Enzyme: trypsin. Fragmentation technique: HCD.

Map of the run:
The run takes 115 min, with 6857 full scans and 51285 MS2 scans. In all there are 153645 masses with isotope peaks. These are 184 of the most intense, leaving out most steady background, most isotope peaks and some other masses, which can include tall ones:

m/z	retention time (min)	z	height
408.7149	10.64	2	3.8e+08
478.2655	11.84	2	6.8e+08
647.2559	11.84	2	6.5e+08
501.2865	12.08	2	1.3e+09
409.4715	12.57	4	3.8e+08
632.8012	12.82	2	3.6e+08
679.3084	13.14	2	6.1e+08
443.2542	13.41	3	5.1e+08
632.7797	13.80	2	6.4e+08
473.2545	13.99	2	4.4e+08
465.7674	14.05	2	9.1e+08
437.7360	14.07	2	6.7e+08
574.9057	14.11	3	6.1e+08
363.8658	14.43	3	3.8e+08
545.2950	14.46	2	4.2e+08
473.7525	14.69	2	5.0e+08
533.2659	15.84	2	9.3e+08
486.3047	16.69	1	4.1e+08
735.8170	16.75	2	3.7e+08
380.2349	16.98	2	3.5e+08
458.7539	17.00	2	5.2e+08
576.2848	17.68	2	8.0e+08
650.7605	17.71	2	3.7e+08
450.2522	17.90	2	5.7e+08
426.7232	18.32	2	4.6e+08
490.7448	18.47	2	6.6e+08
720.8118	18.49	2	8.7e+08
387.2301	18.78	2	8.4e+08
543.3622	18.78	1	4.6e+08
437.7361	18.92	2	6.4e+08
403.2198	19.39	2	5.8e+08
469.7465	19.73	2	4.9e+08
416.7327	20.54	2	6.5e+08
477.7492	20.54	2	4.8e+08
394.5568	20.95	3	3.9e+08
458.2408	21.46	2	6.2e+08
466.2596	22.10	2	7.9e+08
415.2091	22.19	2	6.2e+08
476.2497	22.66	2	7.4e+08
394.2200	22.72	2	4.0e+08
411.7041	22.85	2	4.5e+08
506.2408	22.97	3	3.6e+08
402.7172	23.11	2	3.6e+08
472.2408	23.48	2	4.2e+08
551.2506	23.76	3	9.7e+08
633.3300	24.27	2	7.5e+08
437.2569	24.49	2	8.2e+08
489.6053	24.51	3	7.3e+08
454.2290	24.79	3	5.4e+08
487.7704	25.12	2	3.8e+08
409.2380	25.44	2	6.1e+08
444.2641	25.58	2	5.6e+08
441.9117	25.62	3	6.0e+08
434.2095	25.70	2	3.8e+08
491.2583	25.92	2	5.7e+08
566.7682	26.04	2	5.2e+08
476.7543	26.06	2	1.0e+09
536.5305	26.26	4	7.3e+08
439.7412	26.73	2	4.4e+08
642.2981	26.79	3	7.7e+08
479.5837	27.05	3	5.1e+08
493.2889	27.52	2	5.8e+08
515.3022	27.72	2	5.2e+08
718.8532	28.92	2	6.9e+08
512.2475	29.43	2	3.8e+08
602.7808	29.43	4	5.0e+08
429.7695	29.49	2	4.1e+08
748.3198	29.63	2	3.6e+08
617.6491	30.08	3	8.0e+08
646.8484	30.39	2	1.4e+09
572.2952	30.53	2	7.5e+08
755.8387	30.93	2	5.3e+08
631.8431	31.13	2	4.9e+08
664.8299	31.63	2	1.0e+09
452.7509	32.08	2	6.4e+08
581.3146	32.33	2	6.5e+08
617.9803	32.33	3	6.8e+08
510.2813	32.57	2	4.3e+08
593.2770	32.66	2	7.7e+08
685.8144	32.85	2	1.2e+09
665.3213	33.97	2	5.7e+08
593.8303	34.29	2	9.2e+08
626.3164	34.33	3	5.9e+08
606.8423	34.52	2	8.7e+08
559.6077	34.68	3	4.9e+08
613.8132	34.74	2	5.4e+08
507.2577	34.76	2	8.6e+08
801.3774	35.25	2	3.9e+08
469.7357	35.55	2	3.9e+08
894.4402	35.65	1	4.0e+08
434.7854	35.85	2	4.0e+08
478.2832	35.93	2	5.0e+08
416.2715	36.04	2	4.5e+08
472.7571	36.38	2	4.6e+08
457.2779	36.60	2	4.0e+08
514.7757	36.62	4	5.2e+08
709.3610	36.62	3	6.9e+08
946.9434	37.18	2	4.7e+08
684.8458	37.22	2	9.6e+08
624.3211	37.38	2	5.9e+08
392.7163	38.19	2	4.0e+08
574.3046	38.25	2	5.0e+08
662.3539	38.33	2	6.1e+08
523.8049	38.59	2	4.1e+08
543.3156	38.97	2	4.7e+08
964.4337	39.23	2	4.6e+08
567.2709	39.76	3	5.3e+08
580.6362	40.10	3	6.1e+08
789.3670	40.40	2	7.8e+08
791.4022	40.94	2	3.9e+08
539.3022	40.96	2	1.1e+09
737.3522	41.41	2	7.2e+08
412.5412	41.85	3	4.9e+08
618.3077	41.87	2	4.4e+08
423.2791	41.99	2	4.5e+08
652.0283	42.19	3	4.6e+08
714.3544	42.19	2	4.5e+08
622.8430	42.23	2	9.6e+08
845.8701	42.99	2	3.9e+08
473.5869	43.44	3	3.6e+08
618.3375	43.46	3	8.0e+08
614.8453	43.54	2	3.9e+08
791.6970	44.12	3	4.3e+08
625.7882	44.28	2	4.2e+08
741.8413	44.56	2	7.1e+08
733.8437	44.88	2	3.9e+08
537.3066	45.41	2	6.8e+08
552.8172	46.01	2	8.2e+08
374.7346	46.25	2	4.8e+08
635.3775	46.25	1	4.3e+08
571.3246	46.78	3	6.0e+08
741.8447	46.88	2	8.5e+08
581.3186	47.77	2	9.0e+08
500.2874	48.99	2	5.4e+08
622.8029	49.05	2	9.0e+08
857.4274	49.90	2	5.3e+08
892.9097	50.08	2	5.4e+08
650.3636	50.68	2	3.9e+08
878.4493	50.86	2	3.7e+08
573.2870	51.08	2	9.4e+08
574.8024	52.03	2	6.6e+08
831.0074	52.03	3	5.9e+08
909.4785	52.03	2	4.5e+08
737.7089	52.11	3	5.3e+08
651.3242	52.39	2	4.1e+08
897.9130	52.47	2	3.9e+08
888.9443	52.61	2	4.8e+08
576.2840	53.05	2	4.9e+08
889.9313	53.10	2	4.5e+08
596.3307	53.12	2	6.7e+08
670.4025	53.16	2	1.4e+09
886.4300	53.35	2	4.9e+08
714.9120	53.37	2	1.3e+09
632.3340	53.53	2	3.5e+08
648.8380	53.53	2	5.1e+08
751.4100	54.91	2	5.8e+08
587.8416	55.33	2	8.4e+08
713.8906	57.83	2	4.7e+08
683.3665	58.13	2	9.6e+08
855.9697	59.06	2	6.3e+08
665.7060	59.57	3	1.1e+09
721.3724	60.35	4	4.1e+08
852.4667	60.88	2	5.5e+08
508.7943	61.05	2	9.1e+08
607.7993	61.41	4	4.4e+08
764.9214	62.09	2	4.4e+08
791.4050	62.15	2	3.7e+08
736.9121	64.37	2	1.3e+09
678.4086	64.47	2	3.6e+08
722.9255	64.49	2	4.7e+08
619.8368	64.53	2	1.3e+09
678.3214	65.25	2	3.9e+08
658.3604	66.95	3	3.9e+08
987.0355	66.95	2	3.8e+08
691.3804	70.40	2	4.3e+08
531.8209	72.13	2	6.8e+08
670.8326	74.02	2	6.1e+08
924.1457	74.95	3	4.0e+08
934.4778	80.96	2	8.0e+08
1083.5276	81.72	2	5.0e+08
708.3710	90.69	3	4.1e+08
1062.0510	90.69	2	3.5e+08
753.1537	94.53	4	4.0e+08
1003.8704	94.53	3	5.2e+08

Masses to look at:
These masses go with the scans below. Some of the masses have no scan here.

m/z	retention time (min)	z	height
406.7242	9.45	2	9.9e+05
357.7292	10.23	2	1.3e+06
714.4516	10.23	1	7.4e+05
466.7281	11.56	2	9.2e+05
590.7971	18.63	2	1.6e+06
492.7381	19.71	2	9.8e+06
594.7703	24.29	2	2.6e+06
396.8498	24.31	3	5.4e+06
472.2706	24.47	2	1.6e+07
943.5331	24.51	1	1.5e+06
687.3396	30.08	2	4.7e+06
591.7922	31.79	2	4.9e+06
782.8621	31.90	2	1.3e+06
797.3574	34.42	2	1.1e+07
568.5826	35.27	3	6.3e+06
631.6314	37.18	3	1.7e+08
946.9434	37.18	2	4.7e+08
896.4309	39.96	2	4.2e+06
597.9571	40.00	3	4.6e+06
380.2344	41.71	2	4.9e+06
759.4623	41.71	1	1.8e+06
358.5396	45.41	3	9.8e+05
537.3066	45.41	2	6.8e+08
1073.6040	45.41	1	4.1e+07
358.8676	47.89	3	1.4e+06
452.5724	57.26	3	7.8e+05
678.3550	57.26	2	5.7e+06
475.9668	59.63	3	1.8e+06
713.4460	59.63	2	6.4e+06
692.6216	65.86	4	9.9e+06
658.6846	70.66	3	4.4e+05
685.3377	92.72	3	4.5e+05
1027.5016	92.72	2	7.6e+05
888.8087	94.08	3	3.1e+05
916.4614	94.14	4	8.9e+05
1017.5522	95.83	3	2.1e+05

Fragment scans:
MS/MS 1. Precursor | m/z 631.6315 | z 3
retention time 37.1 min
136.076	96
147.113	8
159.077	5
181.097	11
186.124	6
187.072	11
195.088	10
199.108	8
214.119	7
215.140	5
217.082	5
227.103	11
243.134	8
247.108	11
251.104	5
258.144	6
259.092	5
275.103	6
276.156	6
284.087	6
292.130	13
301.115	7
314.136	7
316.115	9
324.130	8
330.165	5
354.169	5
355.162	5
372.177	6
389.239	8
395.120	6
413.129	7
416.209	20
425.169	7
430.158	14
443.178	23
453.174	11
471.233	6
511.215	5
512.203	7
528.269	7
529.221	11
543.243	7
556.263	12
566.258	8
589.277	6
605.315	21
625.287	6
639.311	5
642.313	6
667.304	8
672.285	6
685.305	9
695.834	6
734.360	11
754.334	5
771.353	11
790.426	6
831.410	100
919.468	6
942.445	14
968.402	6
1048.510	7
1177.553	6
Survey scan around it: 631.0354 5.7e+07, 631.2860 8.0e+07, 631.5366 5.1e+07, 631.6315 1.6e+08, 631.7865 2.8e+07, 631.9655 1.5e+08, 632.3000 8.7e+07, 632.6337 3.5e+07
Fragment assignments: y1 147.113 | y2 276.156 | y3 389.239 | y5 605.315 | y6 734.360 | y7 831.410 | y7^2 416.209 | b2 214.119 | b5 529.221 | b6 642.313 | b7 771.353 | y2-H2O 258.144 | y8-NH3 942.445 | y8-H2O^2 471.233 | b5-H2O 511.215 | b5-NH3 512.203 | b6-NH3 625.287 | b7-NH3 754.334 | a2 186.124 | int. GE-CO 159.077 | int. GE 187.072 | int. PE-CO 199.108 | int. EI-CO 215.140 | int. ES 217.082 | int. PE 227.103 | int. EI 243.134 | int. EE 259.092 | int. YQ 292.130 | int. NGE 301.115 | int. PES 314.136 | int. GEE 316.115 | int. SEI 330.165 | int. EEI-H2O 354.169 | int. QPE 355.162 | int. EEI 372.177 | int. NGEE 430.158 | int. PESE 443.178 | int. PESEI 556.263 | int. PESEIE 685.305 | immonium Y 136.076
Match: VNGEEIEYQPESEIEK
Confidence: 99%
Further peaks fit a co-eluting peptide: GHEELTGEDYNVEEEGDRAPFK [z=4] - b2 195.088 | b3 324.130 | b4 453.174 | b5 566.258 | b6 667.304 | y7 790.426 | y8 919.468 | b9 968.402 | y9 1048.510 | y10 1177.553

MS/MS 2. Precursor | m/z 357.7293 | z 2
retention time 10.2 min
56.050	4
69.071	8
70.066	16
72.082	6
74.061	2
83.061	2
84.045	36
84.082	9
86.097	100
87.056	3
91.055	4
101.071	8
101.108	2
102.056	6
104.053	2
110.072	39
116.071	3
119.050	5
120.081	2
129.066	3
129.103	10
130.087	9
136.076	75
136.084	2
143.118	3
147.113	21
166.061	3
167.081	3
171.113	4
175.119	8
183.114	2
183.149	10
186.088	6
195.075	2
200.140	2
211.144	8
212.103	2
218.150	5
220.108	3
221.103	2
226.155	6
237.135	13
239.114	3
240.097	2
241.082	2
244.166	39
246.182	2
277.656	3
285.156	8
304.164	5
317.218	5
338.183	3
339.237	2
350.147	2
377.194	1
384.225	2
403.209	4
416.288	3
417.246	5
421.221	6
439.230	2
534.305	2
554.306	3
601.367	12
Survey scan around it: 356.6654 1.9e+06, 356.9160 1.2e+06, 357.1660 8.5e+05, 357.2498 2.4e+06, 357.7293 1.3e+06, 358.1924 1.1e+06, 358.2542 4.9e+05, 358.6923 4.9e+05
Fragment assignments: y1 147.113 | y2 218.150 | y3 317.218 | y4 416.288 | y6 601.367 | b2 171.113 | y1-H2O 129.103 | y1-NH3 130.087 | y2-H2O 200.140 | a2 143.118 | int. GQV 285.156 | int. GQVV 384.225 | immonium V 72.082 | immonium Q-NH3 84.045 | immonium K-NH3 84.082 | immonium L/I 86.097 | immonium Q 101.071 | immonium K 101.108
Match: IGQVVAK
Confidence: 95%

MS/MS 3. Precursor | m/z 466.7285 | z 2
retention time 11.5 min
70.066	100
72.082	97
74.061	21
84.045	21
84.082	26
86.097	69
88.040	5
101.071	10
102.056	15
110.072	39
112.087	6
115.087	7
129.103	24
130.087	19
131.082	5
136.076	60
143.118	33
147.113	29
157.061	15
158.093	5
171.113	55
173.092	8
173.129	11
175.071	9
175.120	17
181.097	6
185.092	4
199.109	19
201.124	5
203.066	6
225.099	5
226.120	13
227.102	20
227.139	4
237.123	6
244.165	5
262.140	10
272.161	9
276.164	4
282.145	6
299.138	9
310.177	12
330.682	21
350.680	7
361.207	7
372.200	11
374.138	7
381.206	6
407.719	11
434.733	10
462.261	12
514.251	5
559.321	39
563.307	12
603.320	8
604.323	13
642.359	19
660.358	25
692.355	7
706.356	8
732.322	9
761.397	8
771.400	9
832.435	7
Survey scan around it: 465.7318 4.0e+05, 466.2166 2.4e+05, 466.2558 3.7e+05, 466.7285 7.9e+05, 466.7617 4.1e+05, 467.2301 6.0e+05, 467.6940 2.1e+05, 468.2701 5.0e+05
Fragment assignments: y1 175.120 | y5 559.321 | y6 706.356 | b2 227.102 | b3 374.138 | y1-NH3 158.093 | y6-CH4SO 642.359 | y7-CH4SO 771.400 | a2 199.109 | p-CH4SO^2 434.733 | immonium P 70.066 | immonium E-H2O 84.045 | immonium L/I 86.097 | immonium E 102.056 | immonium R-NH3 112.087
Match: PEM[Oxidation]PSSLR
Confidence: 55%
Lower-ranked matches: another sequence or form (prob. 45%)

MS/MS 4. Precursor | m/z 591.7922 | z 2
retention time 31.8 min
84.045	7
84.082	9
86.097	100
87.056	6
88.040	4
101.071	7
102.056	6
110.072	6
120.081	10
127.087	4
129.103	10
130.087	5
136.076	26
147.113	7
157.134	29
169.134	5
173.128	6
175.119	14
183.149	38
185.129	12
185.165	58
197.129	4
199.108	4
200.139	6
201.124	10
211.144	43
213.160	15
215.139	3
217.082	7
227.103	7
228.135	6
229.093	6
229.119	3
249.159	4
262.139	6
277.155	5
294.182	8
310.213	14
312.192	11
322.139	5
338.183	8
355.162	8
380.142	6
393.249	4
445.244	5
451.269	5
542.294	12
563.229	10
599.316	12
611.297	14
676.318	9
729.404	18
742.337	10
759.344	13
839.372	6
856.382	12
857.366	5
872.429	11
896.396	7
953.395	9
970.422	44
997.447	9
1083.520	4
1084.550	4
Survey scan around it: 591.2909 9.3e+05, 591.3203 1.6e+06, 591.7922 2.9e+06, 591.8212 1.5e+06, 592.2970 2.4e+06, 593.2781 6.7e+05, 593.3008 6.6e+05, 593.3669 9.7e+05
Fragment assignments: y1 175.119 | y2 338.183 | y3 451.269 | y4 611.297 | y5 742.337 | y6 856.382 | y7 970.422 | y8 1083.520 | b2 213.160 | y7-NH3 953.395 | a2 185.165 | int. IN-CO 200.139 | int. IN 228.135 | int. NN 229.093 | int. IY-CO 249.159 | int. IY 277.155 | immonium L/I 86.097 | immonium N 87.056 | immonium Y 136.076
Match: VINNMC[Carbamidomethyl]IYR
Confidence: 99%

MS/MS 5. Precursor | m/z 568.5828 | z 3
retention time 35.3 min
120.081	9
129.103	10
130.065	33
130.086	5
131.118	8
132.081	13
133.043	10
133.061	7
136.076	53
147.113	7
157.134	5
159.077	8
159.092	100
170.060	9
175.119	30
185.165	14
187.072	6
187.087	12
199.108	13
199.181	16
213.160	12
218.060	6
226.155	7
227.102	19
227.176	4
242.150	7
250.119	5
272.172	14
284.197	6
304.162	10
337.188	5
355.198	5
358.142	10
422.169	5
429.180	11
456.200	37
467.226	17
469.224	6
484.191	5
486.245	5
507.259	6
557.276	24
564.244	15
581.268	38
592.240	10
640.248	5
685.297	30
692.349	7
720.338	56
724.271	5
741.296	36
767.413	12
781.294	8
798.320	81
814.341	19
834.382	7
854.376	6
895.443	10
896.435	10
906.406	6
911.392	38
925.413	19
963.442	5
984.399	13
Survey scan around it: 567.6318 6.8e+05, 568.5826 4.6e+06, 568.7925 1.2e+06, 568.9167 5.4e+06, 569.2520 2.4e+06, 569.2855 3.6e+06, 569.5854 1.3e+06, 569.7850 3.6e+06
Fragment assignments: y1 175.119 | y2 304.162 | y3 467.226 | y4 581.268 | y5 741.296 | y6 798.320 | y7 984.399 | b2 226.155 | b3 355.198 | b5 557.276 | b6 720.338 | b8 963.442 | y4-NH3 564.244 | y5-NH3 724.271 | y6-NH3 781.294 | y7-NH3^2 484.191 | b3-H2O 337.188 | a6 692.349 | int. PE-CO 199.108 | int. GC[Carbamidomethyl] 218.060 | int. PE 227.102 | int. PEM 358.142 | int. PEMA 429.180 | int. PEMAY 592.240 | immonium C(cam) 133.043 | immonium Y 136.076 | immonium W 159.092
Match: KPEMAYWGC[Carbamidomethyl]NYER
Confidence: 99%

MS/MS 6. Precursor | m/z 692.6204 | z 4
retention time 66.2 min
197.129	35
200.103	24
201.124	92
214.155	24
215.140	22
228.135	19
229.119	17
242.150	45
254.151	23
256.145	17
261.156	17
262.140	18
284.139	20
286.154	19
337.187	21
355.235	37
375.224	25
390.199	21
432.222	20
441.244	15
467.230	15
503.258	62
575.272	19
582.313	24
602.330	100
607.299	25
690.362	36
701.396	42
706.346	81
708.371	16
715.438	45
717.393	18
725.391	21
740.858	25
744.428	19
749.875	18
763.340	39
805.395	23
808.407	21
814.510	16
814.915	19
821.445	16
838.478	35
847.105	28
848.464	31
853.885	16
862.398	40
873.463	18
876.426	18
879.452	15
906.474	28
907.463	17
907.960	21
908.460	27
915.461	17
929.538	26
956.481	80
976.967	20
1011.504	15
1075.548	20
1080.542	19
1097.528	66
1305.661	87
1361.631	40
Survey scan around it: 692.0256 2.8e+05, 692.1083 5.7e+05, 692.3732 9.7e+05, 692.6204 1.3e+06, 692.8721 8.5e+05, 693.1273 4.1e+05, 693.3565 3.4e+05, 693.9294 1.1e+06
Fragment assignments: y3 432.222 | y4 503.258 | y5 602.330 | y6 701.396 | y7 848.464 | y11 1305.661 | y14^2 814.915 | y15^2 907.960 | y16^2 956.481 | b2 242.150 | b3 355.235 | y2-H2O 286.154 | a2 214.155 | int. PWVSH 607.299 | y15^2 13C 908.460
Match: QIILQSTAPWVSHPQTMFVVAQER selected as M+1
Confidence: 98%

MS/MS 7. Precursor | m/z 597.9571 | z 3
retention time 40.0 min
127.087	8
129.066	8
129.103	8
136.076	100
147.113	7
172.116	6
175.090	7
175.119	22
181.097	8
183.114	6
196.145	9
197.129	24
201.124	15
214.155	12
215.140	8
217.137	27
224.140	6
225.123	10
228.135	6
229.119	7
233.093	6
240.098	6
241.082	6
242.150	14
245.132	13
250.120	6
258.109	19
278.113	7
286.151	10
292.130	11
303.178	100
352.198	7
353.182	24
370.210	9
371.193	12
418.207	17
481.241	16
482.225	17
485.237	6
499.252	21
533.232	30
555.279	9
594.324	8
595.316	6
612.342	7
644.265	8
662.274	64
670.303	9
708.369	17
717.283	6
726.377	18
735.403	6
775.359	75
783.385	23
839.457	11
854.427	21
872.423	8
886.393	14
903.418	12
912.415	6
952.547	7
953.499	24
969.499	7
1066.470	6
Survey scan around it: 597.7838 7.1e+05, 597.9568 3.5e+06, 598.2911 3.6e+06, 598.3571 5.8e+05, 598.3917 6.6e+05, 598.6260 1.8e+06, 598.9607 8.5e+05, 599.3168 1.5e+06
Fragment assignments: y1 175.119 | y2 303.178 | y3 418.207 | y4 533.232 | y5 662.274 | y6 775.359 | y7 903.418 | b2 242.150 | b3 370.210 | b4 499.252 | b5 612.342 | b6 726.377 | y2-NH3 286.151 | y5-H2O 644.265 | y7-NH3 886.393 | b2-H2O 224.140 | b2-NH3 225.123 | b3-H2O 352.198 | b3-NH3 353.182 | b4-H2O 481.241 | b4-NH3 482.225 | b5-H2O 594.324 | b6-H2O 708.369 | b7-NH3 872.423 | a2 214.155 | int. LN 228.135 | int. QE-H2O 240.098 | int. NY-CO 250.120 | int. QE 258.109 | int. NY 278.113 | int. YQ 292.130 | int. IQE 371.193 | int. QELN 485.237 | immonium Y 136.076
Match: QIQELNYQLEDDQR
Confidence: 99%

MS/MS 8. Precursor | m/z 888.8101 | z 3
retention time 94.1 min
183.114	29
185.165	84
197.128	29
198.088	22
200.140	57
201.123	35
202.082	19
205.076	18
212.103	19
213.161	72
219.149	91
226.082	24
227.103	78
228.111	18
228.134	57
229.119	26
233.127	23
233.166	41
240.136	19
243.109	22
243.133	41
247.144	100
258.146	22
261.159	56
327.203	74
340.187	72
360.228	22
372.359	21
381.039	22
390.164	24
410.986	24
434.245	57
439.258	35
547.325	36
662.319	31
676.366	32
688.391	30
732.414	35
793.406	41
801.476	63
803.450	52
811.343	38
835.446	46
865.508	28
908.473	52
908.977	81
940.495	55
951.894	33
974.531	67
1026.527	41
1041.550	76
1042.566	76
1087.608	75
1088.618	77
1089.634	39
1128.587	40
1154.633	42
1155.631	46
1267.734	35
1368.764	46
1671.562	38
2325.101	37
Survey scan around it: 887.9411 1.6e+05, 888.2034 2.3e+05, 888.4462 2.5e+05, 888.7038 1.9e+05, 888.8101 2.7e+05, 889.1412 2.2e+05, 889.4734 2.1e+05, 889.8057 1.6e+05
Fragment assignments: y6 732.414 | y7 803.450 | y8 940.495 | y9 1041.550 | y10 1154.633 | y12 1368.764 | y16^2 908.473 | b2 247.144 | y12-NH3^2 676.366 | a2 219.149 | int. PEL 340.187 | int. LVF 360.228 | int. YPE 390.164 | int. PELV 439.258 | y16^2 13C 908.977 | y10 13C 1155.631
Match: VFYPELVFGNETLITHAAIEMLR selected as M+1
Confidence: 85%
Lower-ranked matches: another sequence or form (prob. 15%)

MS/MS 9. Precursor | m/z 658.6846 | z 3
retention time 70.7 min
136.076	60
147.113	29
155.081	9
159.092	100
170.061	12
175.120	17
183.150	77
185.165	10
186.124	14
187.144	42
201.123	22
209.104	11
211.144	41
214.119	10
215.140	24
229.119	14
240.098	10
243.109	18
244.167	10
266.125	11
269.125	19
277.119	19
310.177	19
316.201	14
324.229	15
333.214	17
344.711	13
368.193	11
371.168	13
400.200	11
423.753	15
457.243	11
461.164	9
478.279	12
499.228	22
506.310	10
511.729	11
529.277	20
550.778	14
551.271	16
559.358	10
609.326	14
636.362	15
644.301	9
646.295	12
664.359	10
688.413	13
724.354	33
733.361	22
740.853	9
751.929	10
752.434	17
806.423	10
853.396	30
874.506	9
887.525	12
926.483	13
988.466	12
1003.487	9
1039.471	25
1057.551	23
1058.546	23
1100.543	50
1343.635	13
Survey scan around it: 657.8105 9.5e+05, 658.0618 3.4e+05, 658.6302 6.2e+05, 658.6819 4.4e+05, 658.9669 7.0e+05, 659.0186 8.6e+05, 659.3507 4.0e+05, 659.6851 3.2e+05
Fragment assignments: y1 147.113 | y2 310.177 | y3 457.243 | y5 733.361 | y8 1003.487 | y9 1100.543 | y9^2 550.778 | y11 1343.635 | y12^2 740.853 | b2 211.144 | b3 324.229 | b6^2 316.201 | b7 688.413 | b7^2 344.711 | b8 874.506 | a2 183.150 | int. PG 155.081 | int. NV-CO 186.124 | int. AH 209.104 | int. NV 214.119 | int. AHG 266.125 | int. PGN 269.125 | int. FE 277.119 | int. PGNV 368.193 | int. PGNVFE 644.301 | immonium Y 136.076 | immonium W 159.092
Match: PILVAHGWPGNVFEFYK
Confidence: 99%

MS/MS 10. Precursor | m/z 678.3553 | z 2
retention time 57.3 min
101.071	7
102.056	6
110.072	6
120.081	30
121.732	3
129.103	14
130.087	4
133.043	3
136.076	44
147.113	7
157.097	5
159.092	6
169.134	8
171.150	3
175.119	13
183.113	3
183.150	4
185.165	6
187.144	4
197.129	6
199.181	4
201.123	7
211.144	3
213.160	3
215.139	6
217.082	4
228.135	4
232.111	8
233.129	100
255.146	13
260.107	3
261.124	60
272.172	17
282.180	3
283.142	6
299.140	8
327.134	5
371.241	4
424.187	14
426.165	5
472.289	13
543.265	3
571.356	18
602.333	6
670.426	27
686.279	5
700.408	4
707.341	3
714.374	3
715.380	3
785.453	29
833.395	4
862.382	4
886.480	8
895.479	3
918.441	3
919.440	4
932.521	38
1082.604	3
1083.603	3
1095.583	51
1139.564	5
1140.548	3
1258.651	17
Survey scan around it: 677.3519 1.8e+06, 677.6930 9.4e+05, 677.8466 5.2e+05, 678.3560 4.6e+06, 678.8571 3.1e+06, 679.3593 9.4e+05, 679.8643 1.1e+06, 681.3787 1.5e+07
Fragment assignments: y1 175.119 | y2 272.172 | y3 371.241 | y4 472.289 | y5 571.356 | y6 670.426 | y7 785.453 | y8 932.521 | y9 1095.583 | y10 1258.651 | b2 261.124 | b3 424.187 | b5 686.279 | y2-NH3 255.146 | a2 233.129 | int. VP-CO 169.134 | int. VT-H2O 183.113 | int. VP 197.129 | int. VT 201.123 | int. YY-CO 299.140 | int. YY 327.134 | int. YFD 426.165 | immonium F 120.081 | immonium Y 136.076
Match: PYYFDVVTVPR
Confidence: 99%

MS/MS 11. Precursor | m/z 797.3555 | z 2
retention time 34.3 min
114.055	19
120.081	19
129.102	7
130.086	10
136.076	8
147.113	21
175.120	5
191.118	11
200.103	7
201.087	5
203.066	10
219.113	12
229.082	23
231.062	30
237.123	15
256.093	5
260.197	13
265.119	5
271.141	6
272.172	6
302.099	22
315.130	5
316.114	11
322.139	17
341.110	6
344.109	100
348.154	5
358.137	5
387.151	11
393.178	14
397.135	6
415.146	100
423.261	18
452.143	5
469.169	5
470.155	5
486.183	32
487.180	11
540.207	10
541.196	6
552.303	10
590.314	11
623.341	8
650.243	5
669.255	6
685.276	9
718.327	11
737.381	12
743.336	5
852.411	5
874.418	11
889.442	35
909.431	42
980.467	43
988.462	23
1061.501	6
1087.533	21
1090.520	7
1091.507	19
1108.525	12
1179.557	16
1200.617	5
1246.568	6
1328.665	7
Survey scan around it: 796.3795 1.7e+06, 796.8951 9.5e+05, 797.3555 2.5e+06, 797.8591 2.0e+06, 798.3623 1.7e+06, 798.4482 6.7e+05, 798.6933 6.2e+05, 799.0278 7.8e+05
Fragment assignments: y1 147.113 | y2 260.197 | y3 423.261 | y4 552.303 | y5 623.341 | y6 737.381 | y7 852.411 | y8 909.431 | y9 980.467 | y10 1108.525 | y11 1179.557 | b1 114.055 | b2 229.082 | b3 344.109 | b4 415.146 | b5 486.183 | b7 685.276 | y1-H2O 129.102 | y1-NH3 130.086 | y10-H2O 1090.520 | y10-NH3 1091.507 | b4-H2O 397.135 | a2 201.087 | a3 316.114 | a4 387.151 | int. AQ 200.103 | int. DD-CO 203.066 | int. DD 231.062 | int. AAQ 271.141 | int. DDA 302.099 | int. NAE 315.130 | int. AGDN 358.137 | immonium Y 136.076
Match: [Acetyl]-ADDAAQAGDNAEYIK
Confidence: 99%

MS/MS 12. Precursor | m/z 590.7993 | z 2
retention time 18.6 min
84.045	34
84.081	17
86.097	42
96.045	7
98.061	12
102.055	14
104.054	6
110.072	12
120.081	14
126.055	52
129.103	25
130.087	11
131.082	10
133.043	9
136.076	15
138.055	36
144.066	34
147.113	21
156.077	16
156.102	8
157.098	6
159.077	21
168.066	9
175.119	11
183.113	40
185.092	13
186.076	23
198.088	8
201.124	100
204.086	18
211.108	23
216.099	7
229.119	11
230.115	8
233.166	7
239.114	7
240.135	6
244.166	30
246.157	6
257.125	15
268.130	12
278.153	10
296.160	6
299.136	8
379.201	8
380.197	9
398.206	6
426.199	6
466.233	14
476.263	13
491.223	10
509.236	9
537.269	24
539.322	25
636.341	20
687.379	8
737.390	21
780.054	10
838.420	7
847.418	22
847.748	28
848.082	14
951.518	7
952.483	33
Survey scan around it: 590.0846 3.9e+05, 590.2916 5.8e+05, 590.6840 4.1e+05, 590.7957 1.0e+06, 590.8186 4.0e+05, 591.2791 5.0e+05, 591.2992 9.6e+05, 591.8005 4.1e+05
Fragment assignments: y1 147.113 | y2 278.153 | y3 379.201 | y4 466.233 | y5 537.269 | y6 636.341 | y7 737.390 | y10 952.483 | b2 229.119 | y1-H2O 129.103 | y1-NH3 130.087 | b2-H2O 211.108 | b3-H2O 268.130 | b5-H2O 426.199 | a1 102.055 | a2 201.124 | int. GGT-H2O 198.088 | int. GGT 216.099 | immonium E-H2O 84.045 | immonium K-NH3 84.081 | immonium M 104.054
Match: EVGGTTVASTMK
Confidence: 99%

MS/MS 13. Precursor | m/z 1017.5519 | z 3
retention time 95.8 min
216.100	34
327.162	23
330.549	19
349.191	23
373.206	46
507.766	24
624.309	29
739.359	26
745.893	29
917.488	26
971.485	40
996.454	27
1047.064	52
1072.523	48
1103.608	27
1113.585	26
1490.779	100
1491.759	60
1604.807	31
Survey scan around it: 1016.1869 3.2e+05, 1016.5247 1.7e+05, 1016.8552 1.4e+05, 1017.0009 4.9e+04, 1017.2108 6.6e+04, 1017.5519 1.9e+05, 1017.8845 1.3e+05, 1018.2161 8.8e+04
Fragment assignments: y3 373.206 | y8 971.485 | y9 1072.523 | y13 1490.779 | y13^2 745.893 | int. TGG 216.100
Match: AITGGMSNLLFLVELPAHLTPIQMEPEK selected as M+1
Confidence: 55%
Lower-ranked matches: another sequence or form (prob. 45%)

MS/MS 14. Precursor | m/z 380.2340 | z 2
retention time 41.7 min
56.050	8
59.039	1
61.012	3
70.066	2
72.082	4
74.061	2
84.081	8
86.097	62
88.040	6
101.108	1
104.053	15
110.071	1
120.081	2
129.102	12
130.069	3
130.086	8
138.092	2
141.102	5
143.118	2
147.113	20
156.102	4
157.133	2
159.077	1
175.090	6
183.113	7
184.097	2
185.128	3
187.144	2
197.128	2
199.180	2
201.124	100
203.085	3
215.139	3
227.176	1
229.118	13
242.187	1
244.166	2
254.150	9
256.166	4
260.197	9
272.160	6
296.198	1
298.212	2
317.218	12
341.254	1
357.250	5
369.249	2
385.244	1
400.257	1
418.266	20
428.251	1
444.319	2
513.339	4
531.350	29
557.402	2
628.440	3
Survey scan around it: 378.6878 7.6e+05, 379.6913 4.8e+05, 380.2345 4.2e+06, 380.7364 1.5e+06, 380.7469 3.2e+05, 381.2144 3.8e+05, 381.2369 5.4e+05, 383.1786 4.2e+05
Fragment assignments: y1 147.113 | y2 260.197 | y3 317.218 | y4 418.266 | y5 531.350 | b2 229.118 | y1-H2O 129.102 | y1-NH3 130.086 | y2-H2O 242.187 | y4-H2O 400.257 | y5-H2O 513.339 | a1 88.040 | a2 201.124 | int. TG 159.077 | int. LT-CO 187.144 | int. LT-H2O 197.128 | int. LL-CO 199.180 | int. LT 215.139 | int. LL 227.176 | int. LTG-H2O 254.150 | int. LTG 272.160 | int. LLTG 385.244 | immonium T 74.061 | immonium K-NH3 84.081 | immonium L/I 86.097 | immonium K 101.108
Match: DLLTGLK
Confidence: 99%

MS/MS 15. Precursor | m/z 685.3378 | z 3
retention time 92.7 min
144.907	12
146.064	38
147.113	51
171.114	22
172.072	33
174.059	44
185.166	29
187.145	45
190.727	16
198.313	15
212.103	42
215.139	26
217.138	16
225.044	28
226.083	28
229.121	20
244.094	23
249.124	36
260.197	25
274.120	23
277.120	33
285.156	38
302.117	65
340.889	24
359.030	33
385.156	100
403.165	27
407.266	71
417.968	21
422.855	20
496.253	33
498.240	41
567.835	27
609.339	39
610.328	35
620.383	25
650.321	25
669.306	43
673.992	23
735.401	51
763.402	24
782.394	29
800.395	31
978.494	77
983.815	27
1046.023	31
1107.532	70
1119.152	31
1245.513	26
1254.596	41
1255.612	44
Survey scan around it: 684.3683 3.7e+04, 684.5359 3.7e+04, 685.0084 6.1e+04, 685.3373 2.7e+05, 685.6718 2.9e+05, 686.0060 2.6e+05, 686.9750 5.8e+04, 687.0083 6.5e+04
Fragment assignments: y1 147.113 | y2 260.197 | y3 407.266 | y5 620.383 | y6 735.401 | y8 978.494 | y9 1107.532 | y10 1254.596 | b1 174.059 | b2 302.117 | b3 403.165 | b7 800.395 | b3-H2O 385.156 | b4-H2O 498.240 | b6-H2O 669.306 | b7-H2O 782.394 | a1 146.064 | a2 274.120 | int. LG 171.114 | int. GN 172.072 | int. TL-CO 187.145 | int. TL 215.139 | int. EN-H2O 226.083 | int. EN 244.094 | int. FE-CO 249.124 | int. FE 277.120 | int. LGN 285.156
Match: [Acetyl]-MQTLGNIFENEDNVFLK
Confidence: 99%

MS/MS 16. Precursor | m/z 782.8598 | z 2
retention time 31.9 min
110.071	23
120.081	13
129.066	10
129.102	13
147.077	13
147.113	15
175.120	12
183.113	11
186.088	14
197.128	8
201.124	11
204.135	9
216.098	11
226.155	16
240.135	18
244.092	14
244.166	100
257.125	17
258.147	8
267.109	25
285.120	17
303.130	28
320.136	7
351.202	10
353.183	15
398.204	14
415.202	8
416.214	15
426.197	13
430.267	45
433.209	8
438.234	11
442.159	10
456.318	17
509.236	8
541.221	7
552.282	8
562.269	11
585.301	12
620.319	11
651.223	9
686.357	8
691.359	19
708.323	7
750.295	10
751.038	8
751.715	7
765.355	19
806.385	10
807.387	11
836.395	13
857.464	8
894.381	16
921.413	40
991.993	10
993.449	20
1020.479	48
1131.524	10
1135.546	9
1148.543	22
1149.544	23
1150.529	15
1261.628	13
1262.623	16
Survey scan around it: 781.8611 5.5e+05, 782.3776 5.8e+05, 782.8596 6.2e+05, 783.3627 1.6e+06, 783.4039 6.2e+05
Fragment assignments: y1 147.113 | y2 244.166 | y6 708.323 | y7 765.355 | y8 894.381 | y9 993.449 | b2 201.124 | b3 258.147 | y1-H2O 129.102 | y2-H2O 226.155 | b2-H2O 183.113 | b3-H2O 240.135 | b5-NH3 426.197 | int. SGA 216.098 | immonium F 120.081
Match: LSGANEVEGSDFDPK
Confidence: 99%

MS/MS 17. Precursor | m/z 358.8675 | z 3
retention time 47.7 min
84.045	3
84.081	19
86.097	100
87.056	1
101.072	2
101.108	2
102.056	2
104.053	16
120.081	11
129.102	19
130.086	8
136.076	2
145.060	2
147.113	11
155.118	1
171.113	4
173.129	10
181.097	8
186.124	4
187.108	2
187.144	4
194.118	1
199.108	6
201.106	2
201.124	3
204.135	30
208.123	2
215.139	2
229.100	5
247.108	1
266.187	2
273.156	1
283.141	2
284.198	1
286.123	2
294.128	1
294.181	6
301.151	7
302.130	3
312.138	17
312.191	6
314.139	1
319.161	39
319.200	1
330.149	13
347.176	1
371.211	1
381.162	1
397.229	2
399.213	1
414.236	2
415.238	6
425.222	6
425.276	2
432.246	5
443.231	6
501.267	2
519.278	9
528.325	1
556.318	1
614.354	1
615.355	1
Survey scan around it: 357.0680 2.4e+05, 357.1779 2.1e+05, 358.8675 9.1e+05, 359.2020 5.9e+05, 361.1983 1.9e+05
Fragment assignments: y1 147.113 | y2 204.135 | y3 319.161 | y4 432.246 | y5 519.278 | b2 229.100 | b3 330.149 | b4 443.231 | b5 556.318 | y1-H2O 129.102 | y1-NH3 130.086 | y2-H2O 186.124 | y2-NH3 187.108 | y3-H2O 301.151 | y4-H2O 414.236 | y5-H2O 501.267 | y6-H2O 614.354 | y8-NH3^2 415.238 | b3-H2O 312.138 | b4-H2O 425.222 | a2 201.106 | a5 528.325 | int. PT-CO 171.113 | int. LS-CO 173.129 | int. PT-H2O 181.097 | int. TI-CO 187.144 | int. PT 199.108 | int. LS 201.124 | int. TI 215.139 | int. PTI-H2O 294.181 | int. PTI 312.191 | int. PTIL 425.276 | immonium K-NH3 84.081 | immonium L/I 86.097 | immonium K 101.108 | immonium M 104.053
Match: MPTILSIN[Deamidated]GK
Confidence: 99%

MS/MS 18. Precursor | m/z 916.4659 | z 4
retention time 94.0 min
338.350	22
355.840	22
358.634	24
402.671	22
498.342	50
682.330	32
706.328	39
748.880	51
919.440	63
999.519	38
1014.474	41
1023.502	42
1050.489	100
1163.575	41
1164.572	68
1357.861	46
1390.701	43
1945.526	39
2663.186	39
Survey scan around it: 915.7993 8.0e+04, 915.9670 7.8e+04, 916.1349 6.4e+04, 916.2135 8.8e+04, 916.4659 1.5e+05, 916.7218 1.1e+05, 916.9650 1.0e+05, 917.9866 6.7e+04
Fragment assignments: y6 706.328 | y8 919.440 | y9 1050.489 | y10 1163.575 | y12 1390.701 | b13-NH3^2 748.880 | b18-NH3^2 1014.474 | y10 13C 1164.572
Match: QNIFFAHQTIQNAC[Carbamidomethyl]ATQALINLLMNVEDTDVK selected as M+2
Confidence: 45%
Lower-ranked matches: QN[Deamidated]IFFAHQTIQNAC[Carbamidomethyl]ATQALINLLMNVEDTDVK selected as M+1 (prob. 5%); QNIFFAHQTIQN[Deamidated]AC[Carbamidomethyl]ATQALINLLMNVEDTDVK selected as M+1 (prob. 5%); another sequence or form (prob. 45%)
Deamidation and a 13C precursor both add about 1 Da.

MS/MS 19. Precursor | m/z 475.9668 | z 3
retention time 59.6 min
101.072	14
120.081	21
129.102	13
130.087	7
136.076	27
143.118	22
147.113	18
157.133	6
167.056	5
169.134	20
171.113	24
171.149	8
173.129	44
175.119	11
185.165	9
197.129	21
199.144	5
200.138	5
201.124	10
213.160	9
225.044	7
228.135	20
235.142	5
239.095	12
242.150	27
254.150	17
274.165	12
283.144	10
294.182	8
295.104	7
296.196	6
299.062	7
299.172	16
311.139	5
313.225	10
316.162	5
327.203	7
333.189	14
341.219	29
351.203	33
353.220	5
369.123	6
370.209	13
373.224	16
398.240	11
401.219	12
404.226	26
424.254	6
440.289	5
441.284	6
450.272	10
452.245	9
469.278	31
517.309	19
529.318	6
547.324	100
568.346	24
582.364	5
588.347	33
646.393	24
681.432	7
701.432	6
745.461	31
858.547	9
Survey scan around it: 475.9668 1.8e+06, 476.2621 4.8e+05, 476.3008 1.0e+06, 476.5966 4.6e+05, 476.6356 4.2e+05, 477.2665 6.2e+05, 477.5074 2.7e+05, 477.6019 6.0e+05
Fragment assignments: y1 147.113 | y2 294.182 | y3 351.203 | y4 450.272 | y5 547.324 | y5^2 274.165 | y6 646.393 | y7 745.461 | y8 858.547 | b2 171.113 | b3 242.150 | b4 341.219 | b5 469.278 | b6 568.346 | b7 681.432 | y1-H2O 129.102 | y1-NH3 130.087 | a2 143.118 | a4 313.225 | a5 441.284 | int. VP-CO 169.134 | int. VV-CO 171.149 | int. VI-CO 185.165 | int. VP 197.129 | int. VV 199.144 | int. VQ-CO 200.138 | int. VI 213.160 | int. VQ 228.135 | int. PVG 254.150 | int. VVP 296.196 | int. AVQ 299.172 | int. VQV 327.203 | int. VPVG 353.220 | int. AAVQ 370.209 | int. AVQV 398.240 | int. PVGF 401.219 | int. VQVI 440.289 | immonium Q 101.072 | immonium F 120.081
Match: VAAVQVIVVPVGFK
Confidence: 99%
Further peaks fit a co-eluting peptide: SIYFNTLALAGTR [z=3] - y1 175.119 | b2 201.124 | y3 333.189 | y4 404.226 | y5 517.309 | y6 588.347 | y7 701.432

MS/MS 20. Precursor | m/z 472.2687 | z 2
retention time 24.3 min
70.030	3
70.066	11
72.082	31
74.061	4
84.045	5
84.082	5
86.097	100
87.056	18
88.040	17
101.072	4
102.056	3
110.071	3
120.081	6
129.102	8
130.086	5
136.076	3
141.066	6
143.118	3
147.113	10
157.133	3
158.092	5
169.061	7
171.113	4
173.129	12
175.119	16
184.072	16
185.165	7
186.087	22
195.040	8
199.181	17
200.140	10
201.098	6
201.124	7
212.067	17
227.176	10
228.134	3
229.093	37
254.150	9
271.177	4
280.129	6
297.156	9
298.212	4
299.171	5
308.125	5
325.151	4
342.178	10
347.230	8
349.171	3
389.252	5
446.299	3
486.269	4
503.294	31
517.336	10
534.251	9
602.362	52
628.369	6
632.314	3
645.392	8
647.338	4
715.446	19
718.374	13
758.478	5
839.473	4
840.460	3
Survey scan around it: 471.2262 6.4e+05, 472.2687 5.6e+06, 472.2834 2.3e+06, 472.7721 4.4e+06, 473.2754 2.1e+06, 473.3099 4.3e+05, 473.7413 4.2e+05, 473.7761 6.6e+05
Fragment assignments: y1 175.119 | y3 389.252 | y4 503.294 | y5 602.362 | y6 715.446 | b2 229.093 | b3 342.178 | y1-NH3 158.092 | y2-NH3 271.177 | y4-NH3 486.269 | b2-NH3 212.067 | b3-NH3 325.151 | a1 87.056 | a2 201.098 | int. NI-CO 200.140 | int. NI 228.134 | immonium V 72.082 | immonium T 74.061 | immonium L/I 86.097
Match: NNIVNTLR
Confidence: 99%
Further peaks fit a co-eluting peptide: ANIQAVSLK [z=2] - y1 147.113 | b2 186.087 | b3 299.171 | y3 347.230 | y4 446.299 | y5 517.336 | y6 645.392 | y7 758.478

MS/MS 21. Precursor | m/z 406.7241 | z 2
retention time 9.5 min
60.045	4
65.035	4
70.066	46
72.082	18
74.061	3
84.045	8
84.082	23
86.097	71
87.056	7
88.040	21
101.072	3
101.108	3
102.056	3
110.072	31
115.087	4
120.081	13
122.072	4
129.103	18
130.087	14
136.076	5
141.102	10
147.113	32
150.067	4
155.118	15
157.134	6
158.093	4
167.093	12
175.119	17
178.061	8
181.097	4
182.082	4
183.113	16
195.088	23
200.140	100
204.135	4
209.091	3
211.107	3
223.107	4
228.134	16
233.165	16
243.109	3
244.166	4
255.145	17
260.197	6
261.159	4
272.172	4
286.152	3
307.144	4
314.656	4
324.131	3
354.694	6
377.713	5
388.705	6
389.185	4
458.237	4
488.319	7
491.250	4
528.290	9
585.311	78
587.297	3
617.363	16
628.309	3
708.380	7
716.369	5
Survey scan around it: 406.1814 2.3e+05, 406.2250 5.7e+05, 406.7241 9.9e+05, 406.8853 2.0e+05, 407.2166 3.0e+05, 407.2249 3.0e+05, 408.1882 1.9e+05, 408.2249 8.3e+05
Fragment assignments: y1 175.119 | y2 272.172 | y6 528.290 | y7 585.311 | b2 228.134 | y1-NH3 158.093 | y2-NH3 255.145 | b2-NH3 211.107 | a1 87.056 | a2 200.140 | int. GGGA 243.109 | immonium P 70.066 | immonium L/I 86.097
Match: NIGGGAAPR
Confidence: 99%

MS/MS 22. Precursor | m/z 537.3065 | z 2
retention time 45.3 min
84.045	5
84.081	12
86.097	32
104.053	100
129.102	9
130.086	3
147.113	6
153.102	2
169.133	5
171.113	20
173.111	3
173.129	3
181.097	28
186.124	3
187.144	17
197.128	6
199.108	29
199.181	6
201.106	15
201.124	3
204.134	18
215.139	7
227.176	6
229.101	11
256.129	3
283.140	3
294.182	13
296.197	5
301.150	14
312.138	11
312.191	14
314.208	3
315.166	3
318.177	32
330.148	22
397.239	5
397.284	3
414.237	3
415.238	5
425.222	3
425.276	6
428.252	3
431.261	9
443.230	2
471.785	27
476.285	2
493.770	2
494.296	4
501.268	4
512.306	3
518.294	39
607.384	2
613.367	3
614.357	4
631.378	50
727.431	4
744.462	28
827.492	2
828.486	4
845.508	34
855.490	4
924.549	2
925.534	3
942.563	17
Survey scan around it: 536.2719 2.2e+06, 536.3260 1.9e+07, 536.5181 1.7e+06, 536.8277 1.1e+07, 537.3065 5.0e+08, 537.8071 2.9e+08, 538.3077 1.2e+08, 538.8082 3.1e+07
Relative to scan 17, the neutral mass is about 0.98 Da lighter. The peaks in common include scan 17's b2, b3, b4, y1 and y2. Moved by the same mass: that scan's y3 to 318.177, y4 to 431.261, y5 to 518.294.
Fragment assignments: y1 147.113 | y2 204.134 | y3 318.177 | y4 431.261 | y5 518.294 | y6 631.378 | y7 744.462 | y8 845.508 | y9 942.563 | y9^2 471.785 | b2 229.101 | b3 330.148 | b4 443.230 | y1-H2O 129.102 | y1-NH3 130.086 | y2-H2O 186.124 | y3-NH3 301.150 | y4-NH3 414.237 | y5-NH3 501.268 | y6-H2O 613.367 | y6-NH3 614.357 | y7-NH3 727.431 | y8-H2O 827.492 | y8-NH3 828.486 | y9-H2O 924.549 | y9-NH3 925.534 | b3-H2O 312.138 | b4-H2O 425.222 | a2 201.106 | a4 415.238 | int. PT-CO 171.113 | int. LS-CO 173.129 | int. PT-H2O 181.097 | int. TI-CO 187.144 | int. TI-H2O 197.128 | int. PT 199.108 | int. IL-CO 199.181 | int. LS 201.124 | int. TI 215.139 | int. IL 227.176 | int. PTI-H2O 294.182 | int. ILS-H2O 296.197 | int. PTI 312.191 | int. ILS 314.208 | int. SIN 315.166 | int. PTIL 425.276 | int. LSIN 428.252 | int. PTILS 512.306 | immonium K-NH3 84.081 | immonium L/I 86.097 | immonium M 104.053
Match: MPTILSINGK
Confidence: 99%

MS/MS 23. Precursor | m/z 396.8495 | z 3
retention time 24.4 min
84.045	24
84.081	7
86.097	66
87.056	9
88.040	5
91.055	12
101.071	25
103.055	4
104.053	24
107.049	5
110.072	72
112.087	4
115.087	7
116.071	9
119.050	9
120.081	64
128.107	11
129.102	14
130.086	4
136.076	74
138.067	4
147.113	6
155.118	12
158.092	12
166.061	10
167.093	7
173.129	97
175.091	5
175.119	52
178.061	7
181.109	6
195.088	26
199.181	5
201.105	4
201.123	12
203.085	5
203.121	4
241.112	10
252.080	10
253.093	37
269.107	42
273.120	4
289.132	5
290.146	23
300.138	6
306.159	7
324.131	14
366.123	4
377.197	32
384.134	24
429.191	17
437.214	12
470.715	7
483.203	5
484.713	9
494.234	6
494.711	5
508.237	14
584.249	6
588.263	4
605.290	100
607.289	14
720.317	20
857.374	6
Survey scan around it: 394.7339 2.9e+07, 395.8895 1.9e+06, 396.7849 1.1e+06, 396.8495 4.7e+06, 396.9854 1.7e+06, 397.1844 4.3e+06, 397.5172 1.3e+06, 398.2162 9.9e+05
Fragment assignments: y1 175.119 | y2 306.159 | y3 377.197 | y4 508.237 | y5 605.290 | y6 720.317 | y7 857.374 | y7^2 429.191 | y8^2 494.711 | b2 201.123 | b5 584.249 | y1-NH3 158.092 | y2-NH3 289.132 | y5-NH3 588.263 | a2 173.129 | int. MA-CO 175.091 | int. MA 203.085 | int. MH-CO 241.112 | int. HD 253.093 | int. MH 269.107 | int. PMA 300.138 | int. MHD 384.134 | int. VMHD 483.203 | immonium D 88.040 | immonium M 104.053 | immonium H 110.072 | immonium R-NH3 112.087
Match: TVMHDPMAMR
Confidence: 99%

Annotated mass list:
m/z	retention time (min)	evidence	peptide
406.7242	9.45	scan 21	NIGGGAAPR
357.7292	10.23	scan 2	IGQVVAK
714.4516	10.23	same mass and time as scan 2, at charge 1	IGQVVAK
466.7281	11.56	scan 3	PEM[Oxidation]PSSLR (uncertain)
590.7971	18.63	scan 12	EVGGTTVASTMK
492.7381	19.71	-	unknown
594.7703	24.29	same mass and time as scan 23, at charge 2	TVMHDPMAMR
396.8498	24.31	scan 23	TVMHDPMAMR
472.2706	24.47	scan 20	NNIVNTLR
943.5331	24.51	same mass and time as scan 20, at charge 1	NNIVNTLR
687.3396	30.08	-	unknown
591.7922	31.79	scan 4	VINNMC[Carbamidomethyl]IYR
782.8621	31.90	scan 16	LSGANEVEGSDFDPK
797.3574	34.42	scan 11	[Acetyl]-ADDAAQAGDNAEYIK
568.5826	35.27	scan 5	KPEMAYWGC[Carbamidomethyl]NYER
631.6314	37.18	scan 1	VNGEEIEYQPESEIEK
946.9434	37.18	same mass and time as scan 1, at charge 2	VNGEEIEYQPESEIEK
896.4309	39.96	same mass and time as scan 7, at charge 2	QIQELNYQLEDDQR
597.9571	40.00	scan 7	QIQELNYQLEDDQR
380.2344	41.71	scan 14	DLLTGLK
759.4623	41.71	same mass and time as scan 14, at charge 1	DLLTGLK
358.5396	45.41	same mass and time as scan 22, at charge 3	MPTILSINGK
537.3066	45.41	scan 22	MPTILSINGK
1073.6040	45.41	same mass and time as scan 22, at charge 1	MPTILSINGK
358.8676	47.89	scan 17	MPTILSIN[Deamidated]GK
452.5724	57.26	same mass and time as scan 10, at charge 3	PYYFDVVTVPR
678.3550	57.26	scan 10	PYYFDVVTVPR
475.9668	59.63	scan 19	VAAVQVIVVPVGFK
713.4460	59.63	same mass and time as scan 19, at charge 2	VAAVQVIVVPVGFK
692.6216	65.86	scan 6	QIILQSTAPWVSHPQTMFVVAQER selected as M+1
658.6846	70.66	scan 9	PILVAHGWPGNVFEFYK
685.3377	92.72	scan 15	[Acetyl]-MQTLGNIFENEDNVFLK
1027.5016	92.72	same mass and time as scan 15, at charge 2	[Acetyl]-MQTLGNIFENEDNVFLK
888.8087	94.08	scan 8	VFYPELVFGNETLITHAAIEMLR selected as M+1
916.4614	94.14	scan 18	QNIFFAHQTIQNAC[Carbamidomethyl]ATQALINLLMNVEDTDVK selected as M+2 (only a guess)
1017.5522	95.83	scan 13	AITGGMSNLLFLVELPAHLTPIQMEPEK selected as M+1 (uncertain)